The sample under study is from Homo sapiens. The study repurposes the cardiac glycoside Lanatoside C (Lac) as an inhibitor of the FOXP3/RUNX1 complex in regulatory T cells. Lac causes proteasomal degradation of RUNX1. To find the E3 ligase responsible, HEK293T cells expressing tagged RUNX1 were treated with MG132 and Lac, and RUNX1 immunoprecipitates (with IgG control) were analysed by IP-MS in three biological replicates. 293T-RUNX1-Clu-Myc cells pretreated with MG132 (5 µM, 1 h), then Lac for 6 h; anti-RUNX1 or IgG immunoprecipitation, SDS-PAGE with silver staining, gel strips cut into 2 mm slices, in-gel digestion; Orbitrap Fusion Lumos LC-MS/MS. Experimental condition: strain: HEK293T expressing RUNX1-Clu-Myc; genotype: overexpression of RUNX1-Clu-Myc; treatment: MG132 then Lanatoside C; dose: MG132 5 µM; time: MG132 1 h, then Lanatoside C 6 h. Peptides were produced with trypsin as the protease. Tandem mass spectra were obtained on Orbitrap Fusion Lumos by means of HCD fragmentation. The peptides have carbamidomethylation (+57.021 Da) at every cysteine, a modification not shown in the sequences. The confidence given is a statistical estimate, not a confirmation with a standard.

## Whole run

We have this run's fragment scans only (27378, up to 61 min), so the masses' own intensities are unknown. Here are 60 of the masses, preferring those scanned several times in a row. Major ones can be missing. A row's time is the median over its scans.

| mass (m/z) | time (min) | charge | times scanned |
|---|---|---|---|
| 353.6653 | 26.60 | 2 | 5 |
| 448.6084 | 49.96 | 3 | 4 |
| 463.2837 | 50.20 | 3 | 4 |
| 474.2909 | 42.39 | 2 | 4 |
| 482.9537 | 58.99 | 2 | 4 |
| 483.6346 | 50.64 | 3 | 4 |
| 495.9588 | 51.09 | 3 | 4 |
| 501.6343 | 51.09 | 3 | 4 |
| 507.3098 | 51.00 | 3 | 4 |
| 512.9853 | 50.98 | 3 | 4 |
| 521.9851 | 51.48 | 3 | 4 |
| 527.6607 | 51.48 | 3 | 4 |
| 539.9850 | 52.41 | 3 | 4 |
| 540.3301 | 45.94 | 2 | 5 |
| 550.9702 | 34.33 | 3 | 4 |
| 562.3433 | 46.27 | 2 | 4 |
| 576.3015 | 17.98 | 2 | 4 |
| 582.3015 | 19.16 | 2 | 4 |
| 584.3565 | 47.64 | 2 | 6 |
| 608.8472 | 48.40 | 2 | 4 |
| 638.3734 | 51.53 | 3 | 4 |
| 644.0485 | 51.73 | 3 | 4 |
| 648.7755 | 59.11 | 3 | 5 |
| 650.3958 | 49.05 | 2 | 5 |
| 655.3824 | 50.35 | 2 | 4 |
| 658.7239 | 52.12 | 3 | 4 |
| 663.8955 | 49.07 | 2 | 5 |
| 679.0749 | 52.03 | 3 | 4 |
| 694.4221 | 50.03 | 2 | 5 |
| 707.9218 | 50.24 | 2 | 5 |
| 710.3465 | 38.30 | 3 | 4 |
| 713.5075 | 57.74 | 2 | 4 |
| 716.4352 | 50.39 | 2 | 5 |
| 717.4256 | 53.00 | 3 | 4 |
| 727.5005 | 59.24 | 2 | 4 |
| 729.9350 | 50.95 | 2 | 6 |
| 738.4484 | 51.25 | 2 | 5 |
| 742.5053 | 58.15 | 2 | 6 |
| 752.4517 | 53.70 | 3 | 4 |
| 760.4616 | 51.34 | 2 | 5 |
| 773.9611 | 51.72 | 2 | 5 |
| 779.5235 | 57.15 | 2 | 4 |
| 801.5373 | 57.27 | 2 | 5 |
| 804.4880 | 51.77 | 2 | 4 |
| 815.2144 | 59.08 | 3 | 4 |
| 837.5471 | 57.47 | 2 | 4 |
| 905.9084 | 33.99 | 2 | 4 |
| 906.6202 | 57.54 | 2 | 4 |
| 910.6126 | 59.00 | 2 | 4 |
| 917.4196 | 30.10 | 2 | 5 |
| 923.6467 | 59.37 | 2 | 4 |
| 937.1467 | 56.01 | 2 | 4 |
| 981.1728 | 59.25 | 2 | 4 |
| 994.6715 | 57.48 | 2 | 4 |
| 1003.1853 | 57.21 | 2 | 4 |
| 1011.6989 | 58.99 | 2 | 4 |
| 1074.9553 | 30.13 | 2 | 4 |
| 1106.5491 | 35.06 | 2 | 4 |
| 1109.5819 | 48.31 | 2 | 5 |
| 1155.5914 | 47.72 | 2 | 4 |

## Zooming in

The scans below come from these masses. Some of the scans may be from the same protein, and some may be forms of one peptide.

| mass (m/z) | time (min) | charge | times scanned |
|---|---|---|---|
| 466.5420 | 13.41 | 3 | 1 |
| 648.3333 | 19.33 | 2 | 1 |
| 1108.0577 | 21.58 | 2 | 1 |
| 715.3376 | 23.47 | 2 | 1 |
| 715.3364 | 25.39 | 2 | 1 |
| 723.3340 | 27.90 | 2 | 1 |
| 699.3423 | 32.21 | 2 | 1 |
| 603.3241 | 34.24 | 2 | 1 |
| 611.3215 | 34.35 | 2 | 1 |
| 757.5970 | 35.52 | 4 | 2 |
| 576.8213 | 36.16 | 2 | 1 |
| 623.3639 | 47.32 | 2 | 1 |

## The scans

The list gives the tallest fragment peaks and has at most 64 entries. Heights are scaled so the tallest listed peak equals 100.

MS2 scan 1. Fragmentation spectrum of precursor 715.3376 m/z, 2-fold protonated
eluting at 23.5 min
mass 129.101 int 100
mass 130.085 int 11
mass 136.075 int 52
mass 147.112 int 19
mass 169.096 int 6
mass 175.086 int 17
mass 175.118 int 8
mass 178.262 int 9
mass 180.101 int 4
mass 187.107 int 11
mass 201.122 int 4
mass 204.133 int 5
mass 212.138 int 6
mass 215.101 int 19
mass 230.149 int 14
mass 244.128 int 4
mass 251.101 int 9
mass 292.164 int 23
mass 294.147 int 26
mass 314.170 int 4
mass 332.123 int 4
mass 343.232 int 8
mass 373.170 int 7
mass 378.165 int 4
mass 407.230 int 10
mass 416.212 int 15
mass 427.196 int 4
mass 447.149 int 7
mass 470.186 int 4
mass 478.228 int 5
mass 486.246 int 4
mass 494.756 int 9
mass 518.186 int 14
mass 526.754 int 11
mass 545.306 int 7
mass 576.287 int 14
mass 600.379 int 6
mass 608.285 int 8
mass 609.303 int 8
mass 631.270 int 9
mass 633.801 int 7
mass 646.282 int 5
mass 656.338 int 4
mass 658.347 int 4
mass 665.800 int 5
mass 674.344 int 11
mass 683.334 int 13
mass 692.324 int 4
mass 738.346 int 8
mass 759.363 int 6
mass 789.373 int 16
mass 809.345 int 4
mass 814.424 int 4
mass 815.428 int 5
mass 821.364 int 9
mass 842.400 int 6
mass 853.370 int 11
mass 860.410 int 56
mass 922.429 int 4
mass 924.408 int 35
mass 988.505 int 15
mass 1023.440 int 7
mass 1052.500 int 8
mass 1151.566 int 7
Assignments:
- 147.112: y(1)
- 294.147: y(2)
- 407.230: y(3)
- 609.303: y(4)
- 738.346: y(5)
- 853.370: y(6)
- 924.408: y(7)
- 1052.500: y(8)
- 526.754: y(8)^2+
- 608.285: y(9)^2+
- 665.800: y(10)^2+
- 215.101: b(2)
- 378.165: b(3)
- 692.324: b(6)
- 821.364: b(7)
- 1023.440: b(8)
- 129.101: y(1)-H2O
- 130.085: y(1)-NH3
- 230.149: y(2)-CH4SO
- 343.232: y(3)-CH4SO
- 545.306: y(4)-CH4SO
- 674.344: y(5)-CH4SO
- 789.373: y(6)-CH4SO
- 860.410: y(7)-CH4SO
- 988.505: y(8)-CH4SO
- 494.756: y(8)-CH4SO^2+
- 1151.566: y(9)-CH4SO
- 576.287: y(9)-CH4SO^2+
- 633.801: y(10)-CH4SO^2+
- 187.107: a(2)
- 683.334: parent-CH4SO^2+
- 447.149: int(DEW[+15.9949])
- 478.228: int(DYKA)
- 518.186: int(ADEW[+15.9949])
- 136.075: imm(Y)
Match: VDYKADEW[+15.9949]LM[+15.9949]K
Confidence: 90%

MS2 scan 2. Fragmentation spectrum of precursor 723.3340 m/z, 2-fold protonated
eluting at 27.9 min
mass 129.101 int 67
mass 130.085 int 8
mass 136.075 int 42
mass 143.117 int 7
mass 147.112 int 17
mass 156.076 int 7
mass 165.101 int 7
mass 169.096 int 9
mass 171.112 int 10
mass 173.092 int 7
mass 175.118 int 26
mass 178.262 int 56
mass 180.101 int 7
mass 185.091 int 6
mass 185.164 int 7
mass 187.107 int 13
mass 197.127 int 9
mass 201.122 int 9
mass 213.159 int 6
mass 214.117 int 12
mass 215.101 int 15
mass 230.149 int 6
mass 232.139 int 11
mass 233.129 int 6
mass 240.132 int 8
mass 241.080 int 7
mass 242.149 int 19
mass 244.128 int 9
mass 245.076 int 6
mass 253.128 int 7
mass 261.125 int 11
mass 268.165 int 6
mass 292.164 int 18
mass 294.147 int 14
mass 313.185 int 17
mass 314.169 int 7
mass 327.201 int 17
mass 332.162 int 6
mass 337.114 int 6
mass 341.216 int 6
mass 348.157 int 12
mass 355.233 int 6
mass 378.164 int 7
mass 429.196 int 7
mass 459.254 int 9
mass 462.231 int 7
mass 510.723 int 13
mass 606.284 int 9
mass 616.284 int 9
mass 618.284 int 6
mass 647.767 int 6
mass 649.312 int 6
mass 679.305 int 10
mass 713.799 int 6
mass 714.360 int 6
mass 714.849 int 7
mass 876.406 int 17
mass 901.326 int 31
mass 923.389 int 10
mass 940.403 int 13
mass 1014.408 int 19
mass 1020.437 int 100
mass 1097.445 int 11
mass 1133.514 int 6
Against scan 1, the neutral mass is about 15.99 Da heavier. Recurring here: that scan's b(2), b(3), y(1) and y(2). Shifted by that mass, divided by the ion's charge: scan 1's y(7) to 940.403, y(9)^2+ to 616.284.
Assignments:
- 147.112: y(1)
- 294.147: y(2)
- 940.403: y(7)
- 616.284: y(9)^2+
- 215.101: b(2)
- 378.164: b(3)
- 129.101: y(1)-H2O
- 130.085: y(1)-NH3
- 230.149: y(2)-CH4SO
- 876.406: y(7)-CH4SO
- 187.107: a(2)
- 136.075: imm(Y)
Match: VDYKADEW[+31.9898]LM[+15.9949]K
Confidence: 65%

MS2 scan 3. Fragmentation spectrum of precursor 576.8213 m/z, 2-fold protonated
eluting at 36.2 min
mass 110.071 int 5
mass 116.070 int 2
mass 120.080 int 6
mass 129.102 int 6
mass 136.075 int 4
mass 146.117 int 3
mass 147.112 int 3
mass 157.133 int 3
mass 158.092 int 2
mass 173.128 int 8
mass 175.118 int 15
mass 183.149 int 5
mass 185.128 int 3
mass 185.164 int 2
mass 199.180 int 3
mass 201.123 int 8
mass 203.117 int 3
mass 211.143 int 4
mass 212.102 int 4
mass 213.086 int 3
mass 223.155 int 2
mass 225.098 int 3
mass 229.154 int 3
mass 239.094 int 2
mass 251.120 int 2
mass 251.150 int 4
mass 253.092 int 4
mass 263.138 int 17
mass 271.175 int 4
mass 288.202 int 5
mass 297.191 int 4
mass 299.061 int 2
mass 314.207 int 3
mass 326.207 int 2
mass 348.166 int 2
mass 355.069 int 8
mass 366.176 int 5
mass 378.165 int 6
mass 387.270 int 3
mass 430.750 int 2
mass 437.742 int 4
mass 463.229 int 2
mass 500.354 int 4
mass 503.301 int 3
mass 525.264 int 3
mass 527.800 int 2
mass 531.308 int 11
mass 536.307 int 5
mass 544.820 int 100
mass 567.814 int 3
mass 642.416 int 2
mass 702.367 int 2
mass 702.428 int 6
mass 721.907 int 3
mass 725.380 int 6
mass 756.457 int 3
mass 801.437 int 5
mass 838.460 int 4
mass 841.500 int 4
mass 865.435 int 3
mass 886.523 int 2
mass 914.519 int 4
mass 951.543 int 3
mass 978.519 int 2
Assignments:
- 175.118: y(1)
- 288.202: y(2)
- 387.270: y(3)
- 500.354: y(4)
- 702.428: y(5)
- 503.301: y(7)^2+
- 865.435: b(6)
- 978.519: b(7)
- 158.092: y(1)-NH3
- 271.175: y(2)-NH3
- 841.500: y(6)-NH3
- 702.367: b(5)-CH4SO
- 801.437: b(6)-CH4SO
- 914.519: b(7)-CH4SO
- 544.820: parent-CH4SO^2+
- 567.814: parent-H2O^2+
- 120.080: imm(F)
Match: M[+15.9949]FRW[+15.9949]LVLR
Confidence: 90%

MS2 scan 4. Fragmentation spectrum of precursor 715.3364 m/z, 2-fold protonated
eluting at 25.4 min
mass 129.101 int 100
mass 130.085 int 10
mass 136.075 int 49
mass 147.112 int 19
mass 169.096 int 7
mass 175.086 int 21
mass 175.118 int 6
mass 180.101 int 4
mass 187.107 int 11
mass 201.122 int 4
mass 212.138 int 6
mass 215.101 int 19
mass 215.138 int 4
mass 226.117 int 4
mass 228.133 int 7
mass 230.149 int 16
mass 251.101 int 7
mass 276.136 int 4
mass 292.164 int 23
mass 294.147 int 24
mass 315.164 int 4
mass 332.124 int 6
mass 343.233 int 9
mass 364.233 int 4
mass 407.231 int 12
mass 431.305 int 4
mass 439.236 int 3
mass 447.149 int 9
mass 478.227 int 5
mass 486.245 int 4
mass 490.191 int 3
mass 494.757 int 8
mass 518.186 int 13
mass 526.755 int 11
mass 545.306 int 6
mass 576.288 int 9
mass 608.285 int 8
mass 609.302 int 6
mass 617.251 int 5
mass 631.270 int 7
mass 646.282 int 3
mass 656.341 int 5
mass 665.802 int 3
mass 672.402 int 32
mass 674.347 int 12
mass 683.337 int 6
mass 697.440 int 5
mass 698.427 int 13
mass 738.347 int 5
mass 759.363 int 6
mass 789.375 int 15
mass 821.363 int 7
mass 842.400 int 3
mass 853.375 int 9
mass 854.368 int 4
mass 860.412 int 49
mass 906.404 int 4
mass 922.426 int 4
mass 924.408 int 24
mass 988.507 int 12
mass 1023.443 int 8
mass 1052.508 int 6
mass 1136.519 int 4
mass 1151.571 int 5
Same precursor as scan 1, but 2 min later. The peaks in common include that scan's y(4), y(5), y(6), y(7), y(8), y(8)^2+, y(9)^2+ and y(10)^2+.
Assignments:
- 147.112: y(1)
- 294.147: y(2)
- 407.231: y(3)
- 609.302: y(4)
- 738.347: y(5)
- 853.375: y(6)
- 924.408: y(7)
- 1052.508: y(8)
- 526.755: y(8)^2+
- 608.285: y(9)^2+
- 665.802: y(10)^2+
- 215.101: b(2)
- 821.363: b(7)
- 1023.443: b(8)
- 1136.519: b(9)
- 129.101: y(1)-H2O
- 130.085: y(1)-NH3
- 230.149: y(2)-CH4SO
- 276.136: y(2)-H2O
- 343.233: y(3)-CH4SO
- 545.306: y(4)-CH4SO
- 674.347: y(5)-CH4SO
- 789.375: y(6)-CH4SO
- 860.412: y(7)-CH4SO
- 906.404: y(7)-H2O
- 988.507: y(8)-CH4SO
- 494.757: y(8)-CH4SO^2+
- 1151.571: y(9)-CH4SO
- 576.288: y(9)-CH4SO^2+
- 187.107: a(2)
- 683.337: parent-CH4SO^2+
- 315.164: int(KAD)
- 447.149: int(DEW[+15.9949])
- 478.227: int(DYKA)
- 518.186: int(ADEW[+15.9949])
- 136.075: imm(Y)
Match: VDYKADEW[+15.9949]LM[+15.9949]K
Confidence: 90%

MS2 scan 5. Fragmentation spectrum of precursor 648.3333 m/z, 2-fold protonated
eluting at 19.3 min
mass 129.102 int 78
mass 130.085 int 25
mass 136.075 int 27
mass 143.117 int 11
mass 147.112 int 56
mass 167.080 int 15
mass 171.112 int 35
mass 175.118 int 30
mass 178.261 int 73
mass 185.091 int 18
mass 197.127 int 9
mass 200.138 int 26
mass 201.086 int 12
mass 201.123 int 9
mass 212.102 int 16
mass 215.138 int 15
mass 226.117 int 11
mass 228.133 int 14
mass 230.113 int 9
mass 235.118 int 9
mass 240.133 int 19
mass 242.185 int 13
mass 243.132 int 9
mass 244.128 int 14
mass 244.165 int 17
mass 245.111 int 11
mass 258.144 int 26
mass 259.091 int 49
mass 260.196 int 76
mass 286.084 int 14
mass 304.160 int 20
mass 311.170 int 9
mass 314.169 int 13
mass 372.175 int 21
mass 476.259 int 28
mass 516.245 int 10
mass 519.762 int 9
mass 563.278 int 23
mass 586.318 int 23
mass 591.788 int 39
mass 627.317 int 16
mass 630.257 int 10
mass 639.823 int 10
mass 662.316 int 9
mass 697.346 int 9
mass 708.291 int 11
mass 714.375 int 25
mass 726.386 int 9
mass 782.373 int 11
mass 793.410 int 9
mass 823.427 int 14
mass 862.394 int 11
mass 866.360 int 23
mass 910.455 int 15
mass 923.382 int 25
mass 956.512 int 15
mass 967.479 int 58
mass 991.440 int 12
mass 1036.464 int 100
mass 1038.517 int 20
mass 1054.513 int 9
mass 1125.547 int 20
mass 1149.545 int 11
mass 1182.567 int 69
Assignments:
- 147.112: y(1)
- 967.479: y(8)
- 1038.517: y(9)
- 519.762: y(9)^2+
- 258.144: b(2)
- 1149.545: b(10)
- 129.102: y(1)-H2O
- 130.085: y(1)-NH3
- 240.133: b(2)-H2O
- 311.170: b(3)-H2O
- 639.823: parent-NH3^2+
- 136.075: imm(Y)
Match: KEAYGDISERK
Confidence: 90%

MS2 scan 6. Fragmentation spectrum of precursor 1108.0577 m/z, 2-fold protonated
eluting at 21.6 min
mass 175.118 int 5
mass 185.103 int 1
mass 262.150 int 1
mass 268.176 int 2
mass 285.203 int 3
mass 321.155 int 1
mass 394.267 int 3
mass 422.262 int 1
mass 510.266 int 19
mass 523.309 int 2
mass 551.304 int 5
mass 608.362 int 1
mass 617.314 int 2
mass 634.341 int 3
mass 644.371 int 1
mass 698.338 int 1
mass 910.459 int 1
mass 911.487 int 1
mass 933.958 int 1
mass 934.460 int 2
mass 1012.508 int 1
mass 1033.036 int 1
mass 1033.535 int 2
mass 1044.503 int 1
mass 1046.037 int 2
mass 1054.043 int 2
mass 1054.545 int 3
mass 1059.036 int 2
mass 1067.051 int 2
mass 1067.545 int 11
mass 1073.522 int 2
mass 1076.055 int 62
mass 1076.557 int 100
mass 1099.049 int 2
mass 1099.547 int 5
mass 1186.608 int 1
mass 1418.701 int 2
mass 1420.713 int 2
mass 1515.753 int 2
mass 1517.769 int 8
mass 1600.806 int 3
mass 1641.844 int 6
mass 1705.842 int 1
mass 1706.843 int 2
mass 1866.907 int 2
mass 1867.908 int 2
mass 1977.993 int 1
Assignments:
- 175.118: y(1)
- 510.266: y(4)
- 910.459: y(8)
- 1073.522: y(9)
- 1186.608: y(10)
- 1420.713: y(12)
- 1517.769: y(13)
- 285.203: b(2)
- 422.262: b(3)
- 551.304: b(4)
- 698.338: b(5)
- 1705.842: b(14)
- 321.155: y(2)-NH3
- 1600.806: y(14)-CH4SO
- 1866.907: y(16)-CH4SO
- 268.176: b(2)-NH3
- 634.341: b(5)-CH4SO
- 1641.844: b(14)-CH4SO
- 394.267: a(3)
- 523.309: a(4)
- 1076.055: parent-CH4SO^2+
- 1099.049: parent-H2O^2+
- 1099.547: parent-NH3^2+
- 1076.557: parent-CH4SO^2+ M+1
- 1706.843: b(14) M+1
- 1867.908: y(16)-CH4SO M+1
Match: KRHEM[+15.9949]PPHIYAITDTAYR
Confidence: 99%

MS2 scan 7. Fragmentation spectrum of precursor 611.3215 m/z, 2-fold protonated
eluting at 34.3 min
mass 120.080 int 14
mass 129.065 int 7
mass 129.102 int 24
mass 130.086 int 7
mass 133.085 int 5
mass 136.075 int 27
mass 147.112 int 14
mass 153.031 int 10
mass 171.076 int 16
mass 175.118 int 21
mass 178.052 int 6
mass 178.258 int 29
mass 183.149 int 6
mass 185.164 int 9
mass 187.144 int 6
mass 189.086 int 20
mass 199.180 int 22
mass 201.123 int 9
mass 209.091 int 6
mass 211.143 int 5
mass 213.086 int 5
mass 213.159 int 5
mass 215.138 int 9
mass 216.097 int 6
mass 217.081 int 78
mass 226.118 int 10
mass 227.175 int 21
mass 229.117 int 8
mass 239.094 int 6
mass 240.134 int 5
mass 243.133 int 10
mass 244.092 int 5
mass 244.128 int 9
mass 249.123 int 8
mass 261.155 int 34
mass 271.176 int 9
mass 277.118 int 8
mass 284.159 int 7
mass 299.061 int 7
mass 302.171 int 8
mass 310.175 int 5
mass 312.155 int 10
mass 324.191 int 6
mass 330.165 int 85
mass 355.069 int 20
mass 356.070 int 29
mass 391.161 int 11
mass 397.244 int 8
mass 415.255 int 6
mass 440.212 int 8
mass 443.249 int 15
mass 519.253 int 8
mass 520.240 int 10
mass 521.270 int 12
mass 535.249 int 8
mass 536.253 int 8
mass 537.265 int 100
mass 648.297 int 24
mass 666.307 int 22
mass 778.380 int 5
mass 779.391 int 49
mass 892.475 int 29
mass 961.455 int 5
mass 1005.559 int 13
Assignments:
- 147.112: y(1)
- 261.155: y(2)
- 537.265: y(4)
- 666.307: y(5)
- 779.391: y(6)
- 892.475: y(7)
- 1005.559: y(8)
- 217.081: b(2)
- 330.165: b(3)
- 443.249: b(4)
- 129.102: y(1)-H2O
- 130.086: y(1)-NH3
- 244.128: y(2)-NH3
- 519.253: y(4)-H2O
- 520.240: y(4)-NH3
- 648.297: y(5)-H2O
- 312.155: b(3)-H2O
- 189.086: a(2)
- 302.171: a(3)
- 415.255: a(4)
- 199.180: int(LL-CO)
- 201.123: int(DL-CO)
- 215.138: int(LE-CO)
- 227.175: int(LL)
- 229.117: int(DL)
- 243.133: int(LE)
- 249.123: int(P[+15.9949]Y-CO)
- 277.118: int(P[+15.9949]Y)
- 391.161: int(P[+15.9949]YN)
- 136.075: imm(Y)
Match: TDLLLEP[+15.9949]YNK
Confidence: 65%

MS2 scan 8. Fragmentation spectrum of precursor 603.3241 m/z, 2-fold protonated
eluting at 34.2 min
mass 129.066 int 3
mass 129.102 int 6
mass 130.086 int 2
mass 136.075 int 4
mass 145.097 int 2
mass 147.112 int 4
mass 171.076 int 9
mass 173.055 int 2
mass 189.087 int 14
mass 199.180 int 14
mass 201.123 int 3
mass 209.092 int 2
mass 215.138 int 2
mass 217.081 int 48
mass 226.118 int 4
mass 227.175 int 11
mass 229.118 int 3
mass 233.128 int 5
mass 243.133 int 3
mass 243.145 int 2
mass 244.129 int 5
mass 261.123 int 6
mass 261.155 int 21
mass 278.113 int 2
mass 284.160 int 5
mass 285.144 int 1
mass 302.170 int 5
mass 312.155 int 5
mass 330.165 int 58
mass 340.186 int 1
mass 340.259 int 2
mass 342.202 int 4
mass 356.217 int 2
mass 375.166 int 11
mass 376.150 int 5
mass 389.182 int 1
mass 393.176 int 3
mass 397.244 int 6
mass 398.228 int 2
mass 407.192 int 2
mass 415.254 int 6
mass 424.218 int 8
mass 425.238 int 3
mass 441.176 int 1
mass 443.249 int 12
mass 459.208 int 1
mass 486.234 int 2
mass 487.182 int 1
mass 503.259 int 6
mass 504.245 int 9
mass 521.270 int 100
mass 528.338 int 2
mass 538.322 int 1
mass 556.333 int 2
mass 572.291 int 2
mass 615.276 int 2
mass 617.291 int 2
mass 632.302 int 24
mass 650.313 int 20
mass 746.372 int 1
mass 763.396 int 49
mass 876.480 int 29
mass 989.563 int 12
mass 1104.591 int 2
Assignments:
- 147.112: y(1)
- 261.155: y(2)
- 424.218: y(3)
- 521.270: y(4)
- 650.313: y(5)
- 763.396: y(6)
- 876.480: y(7)
- 989.563: y(8)
- 1104.591: y(9)
- 217.081: b(2)
- 330.165: b(3)
- 443.249: b(4)
- 556.333: b(5)
- 129.102: y(1)-H2O
- 130.086: y(1)-NH3
- 243.145: y(2)-H2O
- 244.129: y(2)-NH3
- 407.192: y(3)-NH3
- 503.259: y(4)-H2O
- 504.245: y(4)-NH3
- 632.302: y(5)-H2O
- 746.372: y(6)-NH3
- 312.155: b(3)-H2O
- 425.238: b(4)-H2O
- 538.322: b(5)-H2O
- 189.087: a(2)
- 302.170: a(3)
- 415.254: a(4)
- 528.338: a(5)
- 199.180: int(LL-CO)
- 201.123: int(DL-CO)
- 215.138: int(LE-CO)
- 227.175: int(LL)
- 229.118: int(DL)
- 233.128: int(PY-CO)
- 243.133: int(LE)
- 261.123: int(PY)
- 278.113: int(YN)
- 340.186: int(LEP)
- 340.259: int(LLL)
- 342.202: int(DLL)
- 356.217: int(LLE)
- 375.166: int(PYN)
- 136.075: imm(Y)
Match: TDLLLEPYNK
Confidence: 99%

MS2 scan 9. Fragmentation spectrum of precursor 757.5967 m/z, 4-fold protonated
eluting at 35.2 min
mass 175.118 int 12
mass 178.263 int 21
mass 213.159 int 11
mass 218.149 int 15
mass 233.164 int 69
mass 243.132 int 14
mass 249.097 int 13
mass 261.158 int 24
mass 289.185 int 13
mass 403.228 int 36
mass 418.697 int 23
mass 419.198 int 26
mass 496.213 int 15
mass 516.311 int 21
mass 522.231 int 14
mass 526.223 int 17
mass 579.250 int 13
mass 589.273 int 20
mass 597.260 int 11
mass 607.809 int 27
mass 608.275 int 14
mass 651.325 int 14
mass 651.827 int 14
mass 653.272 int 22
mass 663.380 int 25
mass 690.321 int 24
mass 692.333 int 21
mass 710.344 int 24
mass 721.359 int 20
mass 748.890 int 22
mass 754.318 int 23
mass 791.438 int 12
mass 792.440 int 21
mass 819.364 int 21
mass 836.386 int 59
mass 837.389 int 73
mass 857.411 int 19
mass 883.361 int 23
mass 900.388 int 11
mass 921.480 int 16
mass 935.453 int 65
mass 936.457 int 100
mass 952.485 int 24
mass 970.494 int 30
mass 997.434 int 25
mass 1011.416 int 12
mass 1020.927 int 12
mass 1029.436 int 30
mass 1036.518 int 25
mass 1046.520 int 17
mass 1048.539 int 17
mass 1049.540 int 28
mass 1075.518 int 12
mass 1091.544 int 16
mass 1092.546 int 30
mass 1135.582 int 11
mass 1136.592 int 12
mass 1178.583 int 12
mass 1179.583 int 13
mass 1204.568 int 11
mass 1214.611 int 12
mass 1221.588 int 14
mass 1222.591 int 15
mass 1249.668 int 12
Assignments:
- 175.118: y(1)
- 522.231: y(4)
- 653.272: y(5)
- 754.318: y(6)
- 883.361: y(7)
- 1011.416: y(8)
- 1029.436: y(17)^2+
- 261.158: b(2)
- 857.411: b(8)
- 970.494: b(9)
- 589.273: y(5)-CH4SO
- 690.321: y(6)-CH4SO
- 819.364: y(7)-CH4SO
- 997.434: y(17)-CH4SO^2+
- 1020.927: y(17)-NH3^2+
- 952.485: b(9)-H2O
- 1049.540: b(10)-H2O
- 233.164: a(2)
- 526.223: int(PGQQD)
Match: FLSN[+0.9840]GHVTIPGQQDKDMFQETMEAM[+15.9949]R
Confidence: 90%

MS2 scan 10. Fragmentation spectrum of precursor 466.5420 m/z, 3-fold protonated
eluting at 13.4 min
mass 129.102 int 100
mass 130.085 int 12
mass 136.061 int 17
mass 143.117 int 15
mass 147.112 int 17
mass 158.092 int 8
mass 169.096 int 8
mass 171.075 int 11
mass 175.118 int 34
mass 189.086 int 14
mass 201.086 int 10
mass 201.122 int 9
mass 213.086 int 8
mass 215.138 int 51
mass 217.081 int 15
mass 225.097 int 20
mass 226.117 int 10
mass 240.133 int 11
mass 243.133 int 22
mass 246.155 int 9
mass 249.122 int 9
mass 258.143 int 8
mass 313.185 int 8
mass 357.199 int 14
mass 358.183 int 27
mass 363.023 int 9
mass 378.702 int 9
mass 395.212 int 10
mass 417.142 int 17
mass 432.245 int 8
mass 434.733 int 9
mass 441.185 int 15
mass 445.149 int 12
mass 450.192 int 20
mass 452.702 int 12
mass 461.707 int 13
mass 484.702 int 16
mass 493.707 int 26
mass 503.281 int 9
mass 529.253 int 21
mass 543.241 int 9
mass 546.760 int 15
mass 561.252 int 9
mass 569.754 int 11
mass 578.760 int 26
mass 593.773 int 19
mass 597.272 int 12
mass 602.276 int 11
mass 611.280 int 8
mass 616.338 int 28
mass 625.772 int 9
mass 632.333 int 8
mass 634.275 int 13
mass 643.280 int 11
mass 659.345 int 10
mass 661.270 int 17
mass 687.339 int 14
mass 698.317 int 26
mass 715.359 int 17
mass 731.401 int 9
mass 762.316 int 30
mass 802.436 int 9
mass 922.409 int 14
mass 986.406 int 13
Assignments: no assignments
Match: not identified

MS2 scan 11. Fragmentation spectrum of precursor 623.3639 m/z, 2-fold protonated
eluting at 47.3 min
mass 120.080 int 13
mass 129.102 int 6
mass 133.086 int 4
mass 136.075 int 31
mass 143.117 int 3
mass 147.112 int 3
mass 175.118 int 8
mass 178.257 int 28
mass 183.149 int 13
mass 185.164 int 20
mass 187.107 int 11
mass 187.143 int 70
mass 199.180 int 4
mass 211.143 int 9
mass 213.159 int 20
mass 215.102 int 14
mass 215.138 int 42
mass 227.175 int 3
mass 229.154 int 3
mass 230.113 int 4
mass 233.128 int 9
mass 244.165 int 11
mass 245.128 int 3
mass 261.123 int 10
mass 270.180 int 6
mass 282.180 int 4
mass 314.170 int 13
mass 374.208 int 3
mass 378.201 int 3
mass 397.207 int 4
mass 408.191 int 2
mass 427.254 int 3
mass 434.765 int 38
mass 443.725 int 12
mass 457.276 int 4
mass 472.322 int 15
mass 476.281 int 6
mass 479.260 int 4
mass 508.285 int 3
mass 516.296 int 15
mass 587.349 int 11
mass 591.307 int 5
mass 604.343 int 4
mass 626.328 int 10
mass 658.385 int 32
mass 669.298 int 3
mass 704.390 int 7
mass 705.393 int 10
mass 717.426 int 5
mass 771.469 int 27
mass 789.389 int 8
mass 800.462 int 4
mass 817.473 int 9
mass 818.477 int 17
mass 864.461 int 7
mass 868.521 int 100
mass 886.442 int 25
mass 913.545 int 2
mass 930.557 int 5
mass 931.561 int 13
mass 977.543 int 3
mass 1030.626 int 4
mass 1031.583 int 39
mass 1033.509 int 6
Assignments: no assignments
Match: none found
A peptide near this m/z would explain some peaks: VLFPYFGGFAK/2 at m/z 623.34, with y(1) 147.112, b(2) 213.159, y(5) 479.260, y(6) 626.328, y(7) 789.389, y(8) 886.442, y(9) 1033.509

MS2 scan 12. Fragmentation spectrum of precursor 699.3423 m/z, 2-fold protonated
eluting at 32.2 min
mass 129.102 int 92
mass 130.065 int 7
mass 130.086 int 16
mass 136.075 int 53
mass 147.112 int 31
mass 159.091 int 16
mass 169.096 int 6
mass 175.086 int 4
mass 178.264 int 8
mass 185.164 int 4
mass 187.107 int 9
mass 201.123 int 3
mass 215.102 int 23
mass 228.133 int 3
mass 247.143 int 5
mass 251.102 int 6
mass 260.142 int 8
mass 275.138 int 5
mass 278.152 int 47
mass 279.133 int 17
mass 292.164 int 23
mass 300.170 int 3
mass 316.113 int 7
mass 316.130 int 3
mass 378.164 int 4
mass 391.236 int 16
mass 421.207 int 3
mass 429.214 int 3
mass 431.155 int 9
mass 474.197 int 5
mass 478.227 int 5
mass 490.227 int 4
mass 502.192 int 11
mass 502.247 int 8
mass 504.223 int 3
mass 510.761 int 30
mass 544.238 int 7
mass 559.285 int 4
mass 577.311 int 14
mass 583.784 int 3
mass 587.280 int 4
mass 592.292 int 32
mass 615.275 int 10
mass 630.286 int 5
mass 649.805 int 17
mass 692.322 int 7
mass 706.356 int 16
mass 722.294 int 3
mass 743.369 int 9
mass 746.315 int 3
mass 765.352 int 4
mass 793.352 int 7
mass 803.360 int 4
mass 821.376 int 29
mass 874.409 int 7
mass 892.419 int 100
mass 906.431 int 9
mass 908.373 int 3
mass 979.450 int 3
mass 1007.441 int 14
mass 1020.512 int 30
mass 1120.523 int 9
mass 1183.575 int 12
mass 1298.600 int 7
Against scan 4, the neutral mass is about 31.99 Da lighter. Recurring here: scan 4's b(2) and y(1). Moved by the same mass, divided by the ion's charge: scan 4's y(4) to 577.311, y(5) to 706.356, y(7) to 892.419, y(8) to 1020.512, y(8)^2+ to 510.761.
Assignments:
- 147.112: y(1)
- 278.152: y(2)
- 391.236: y(3)
- 577.311: y(4)
- 706.356: y(5)
- 892.419: y(7)
- 1020.512: y(8)
- 510.761: y(8)^2+
- 1183.575: y(9)
- 592.292: y(9)^2+
- 1298.600: y(10)
- 649.805: y(10)^2+
- 215.102: b(2)
- 378.164: b(3)
- 692.322: b(6)
- 1007.441: b(8)
- 504.223: b(8)^2+
- 1120.523: b(9)
- 129.102: y(1)-H2O
- 130.086: y(1)-NH3
- 260.142: y(2)-H2O
- 874.409: y(7)-H2O
- 502.247: y(8)-NH3^2+
- 583.784: y(9)-NH3^2+
- 559.285: b(5)-H2O
- 803.360: b(7)-H2O
- 187.107: a(2)
- 979.450: a(8)
- 292.164: int(YK)
- 300.170: int(WL)
- 316.113: int(ADE)
- 316.130: int(EW)
- 429.214: int(EWL)
- 431.155: int(DEW)
- 478.227: int(DYKA)
- 502.192: int(ADEW)
- 544.238: int(DEWL)
- 136.075: imm(Y)
- 159.091: imm(W)
Match: VDYKADEWLMK
Confidence: 99%

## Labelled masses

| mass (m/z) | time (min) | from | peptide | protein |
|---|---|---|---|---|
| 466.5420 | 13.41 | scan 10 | unknown | - |
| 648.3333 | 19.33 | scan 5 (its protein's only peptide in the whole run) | KEAYGDISERK | GALNT4 (rests on one peptide) |
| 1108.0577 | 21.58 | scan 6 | KRHEM[+15.9949]PPHIYAITDTAYR | MYH9 |
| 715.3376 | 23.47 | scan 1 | VDYKADEW[+15.9949]LM[+15.9949]K | MYH9 (or a close relative) |
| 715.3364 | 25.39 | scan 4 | VDYKADEW[+15.9949]LM[+15.9949]K | MYH9 (or a close relative) |
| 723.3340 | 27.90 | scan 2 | VDYKADEW[+31.9898]LM[+15.9949]K (uncertain) | MYH9 (or a close relative), if the peptide is right |
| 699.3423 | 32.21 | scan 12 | VDYKADEWLMK | MYH9 (or a close relative) |
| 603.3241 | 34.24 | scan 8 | TDLLLEPYNK | MYH9 |
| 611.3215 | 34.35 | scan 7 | TDLLLEP[+15.9949]YNK (uncertain) | MYH9, if the peptide is right |
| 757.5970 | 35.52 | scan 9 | FLSN[+0.9840]GHVTIPGQQDKDMFQETMEAM[+15.9949]R | MYH9 |
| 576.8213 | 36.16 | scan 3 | M[+15.9949]FRW[+15.9949]LVLR | MYH9 |
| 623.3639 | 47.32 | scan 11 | unknown | - |

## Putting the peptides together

- Scans 1, 3, 4, 6, 8, 9 and 12: 5 peptides of Myosin-9 (MYH9, P35579). These scans cover residues 142-159, 290-299, 302-327, 425-432 and 577-587 of its 1960 residues. 1 of the peptides could also come from a close relative. Scans 2 and 7 may belong here too.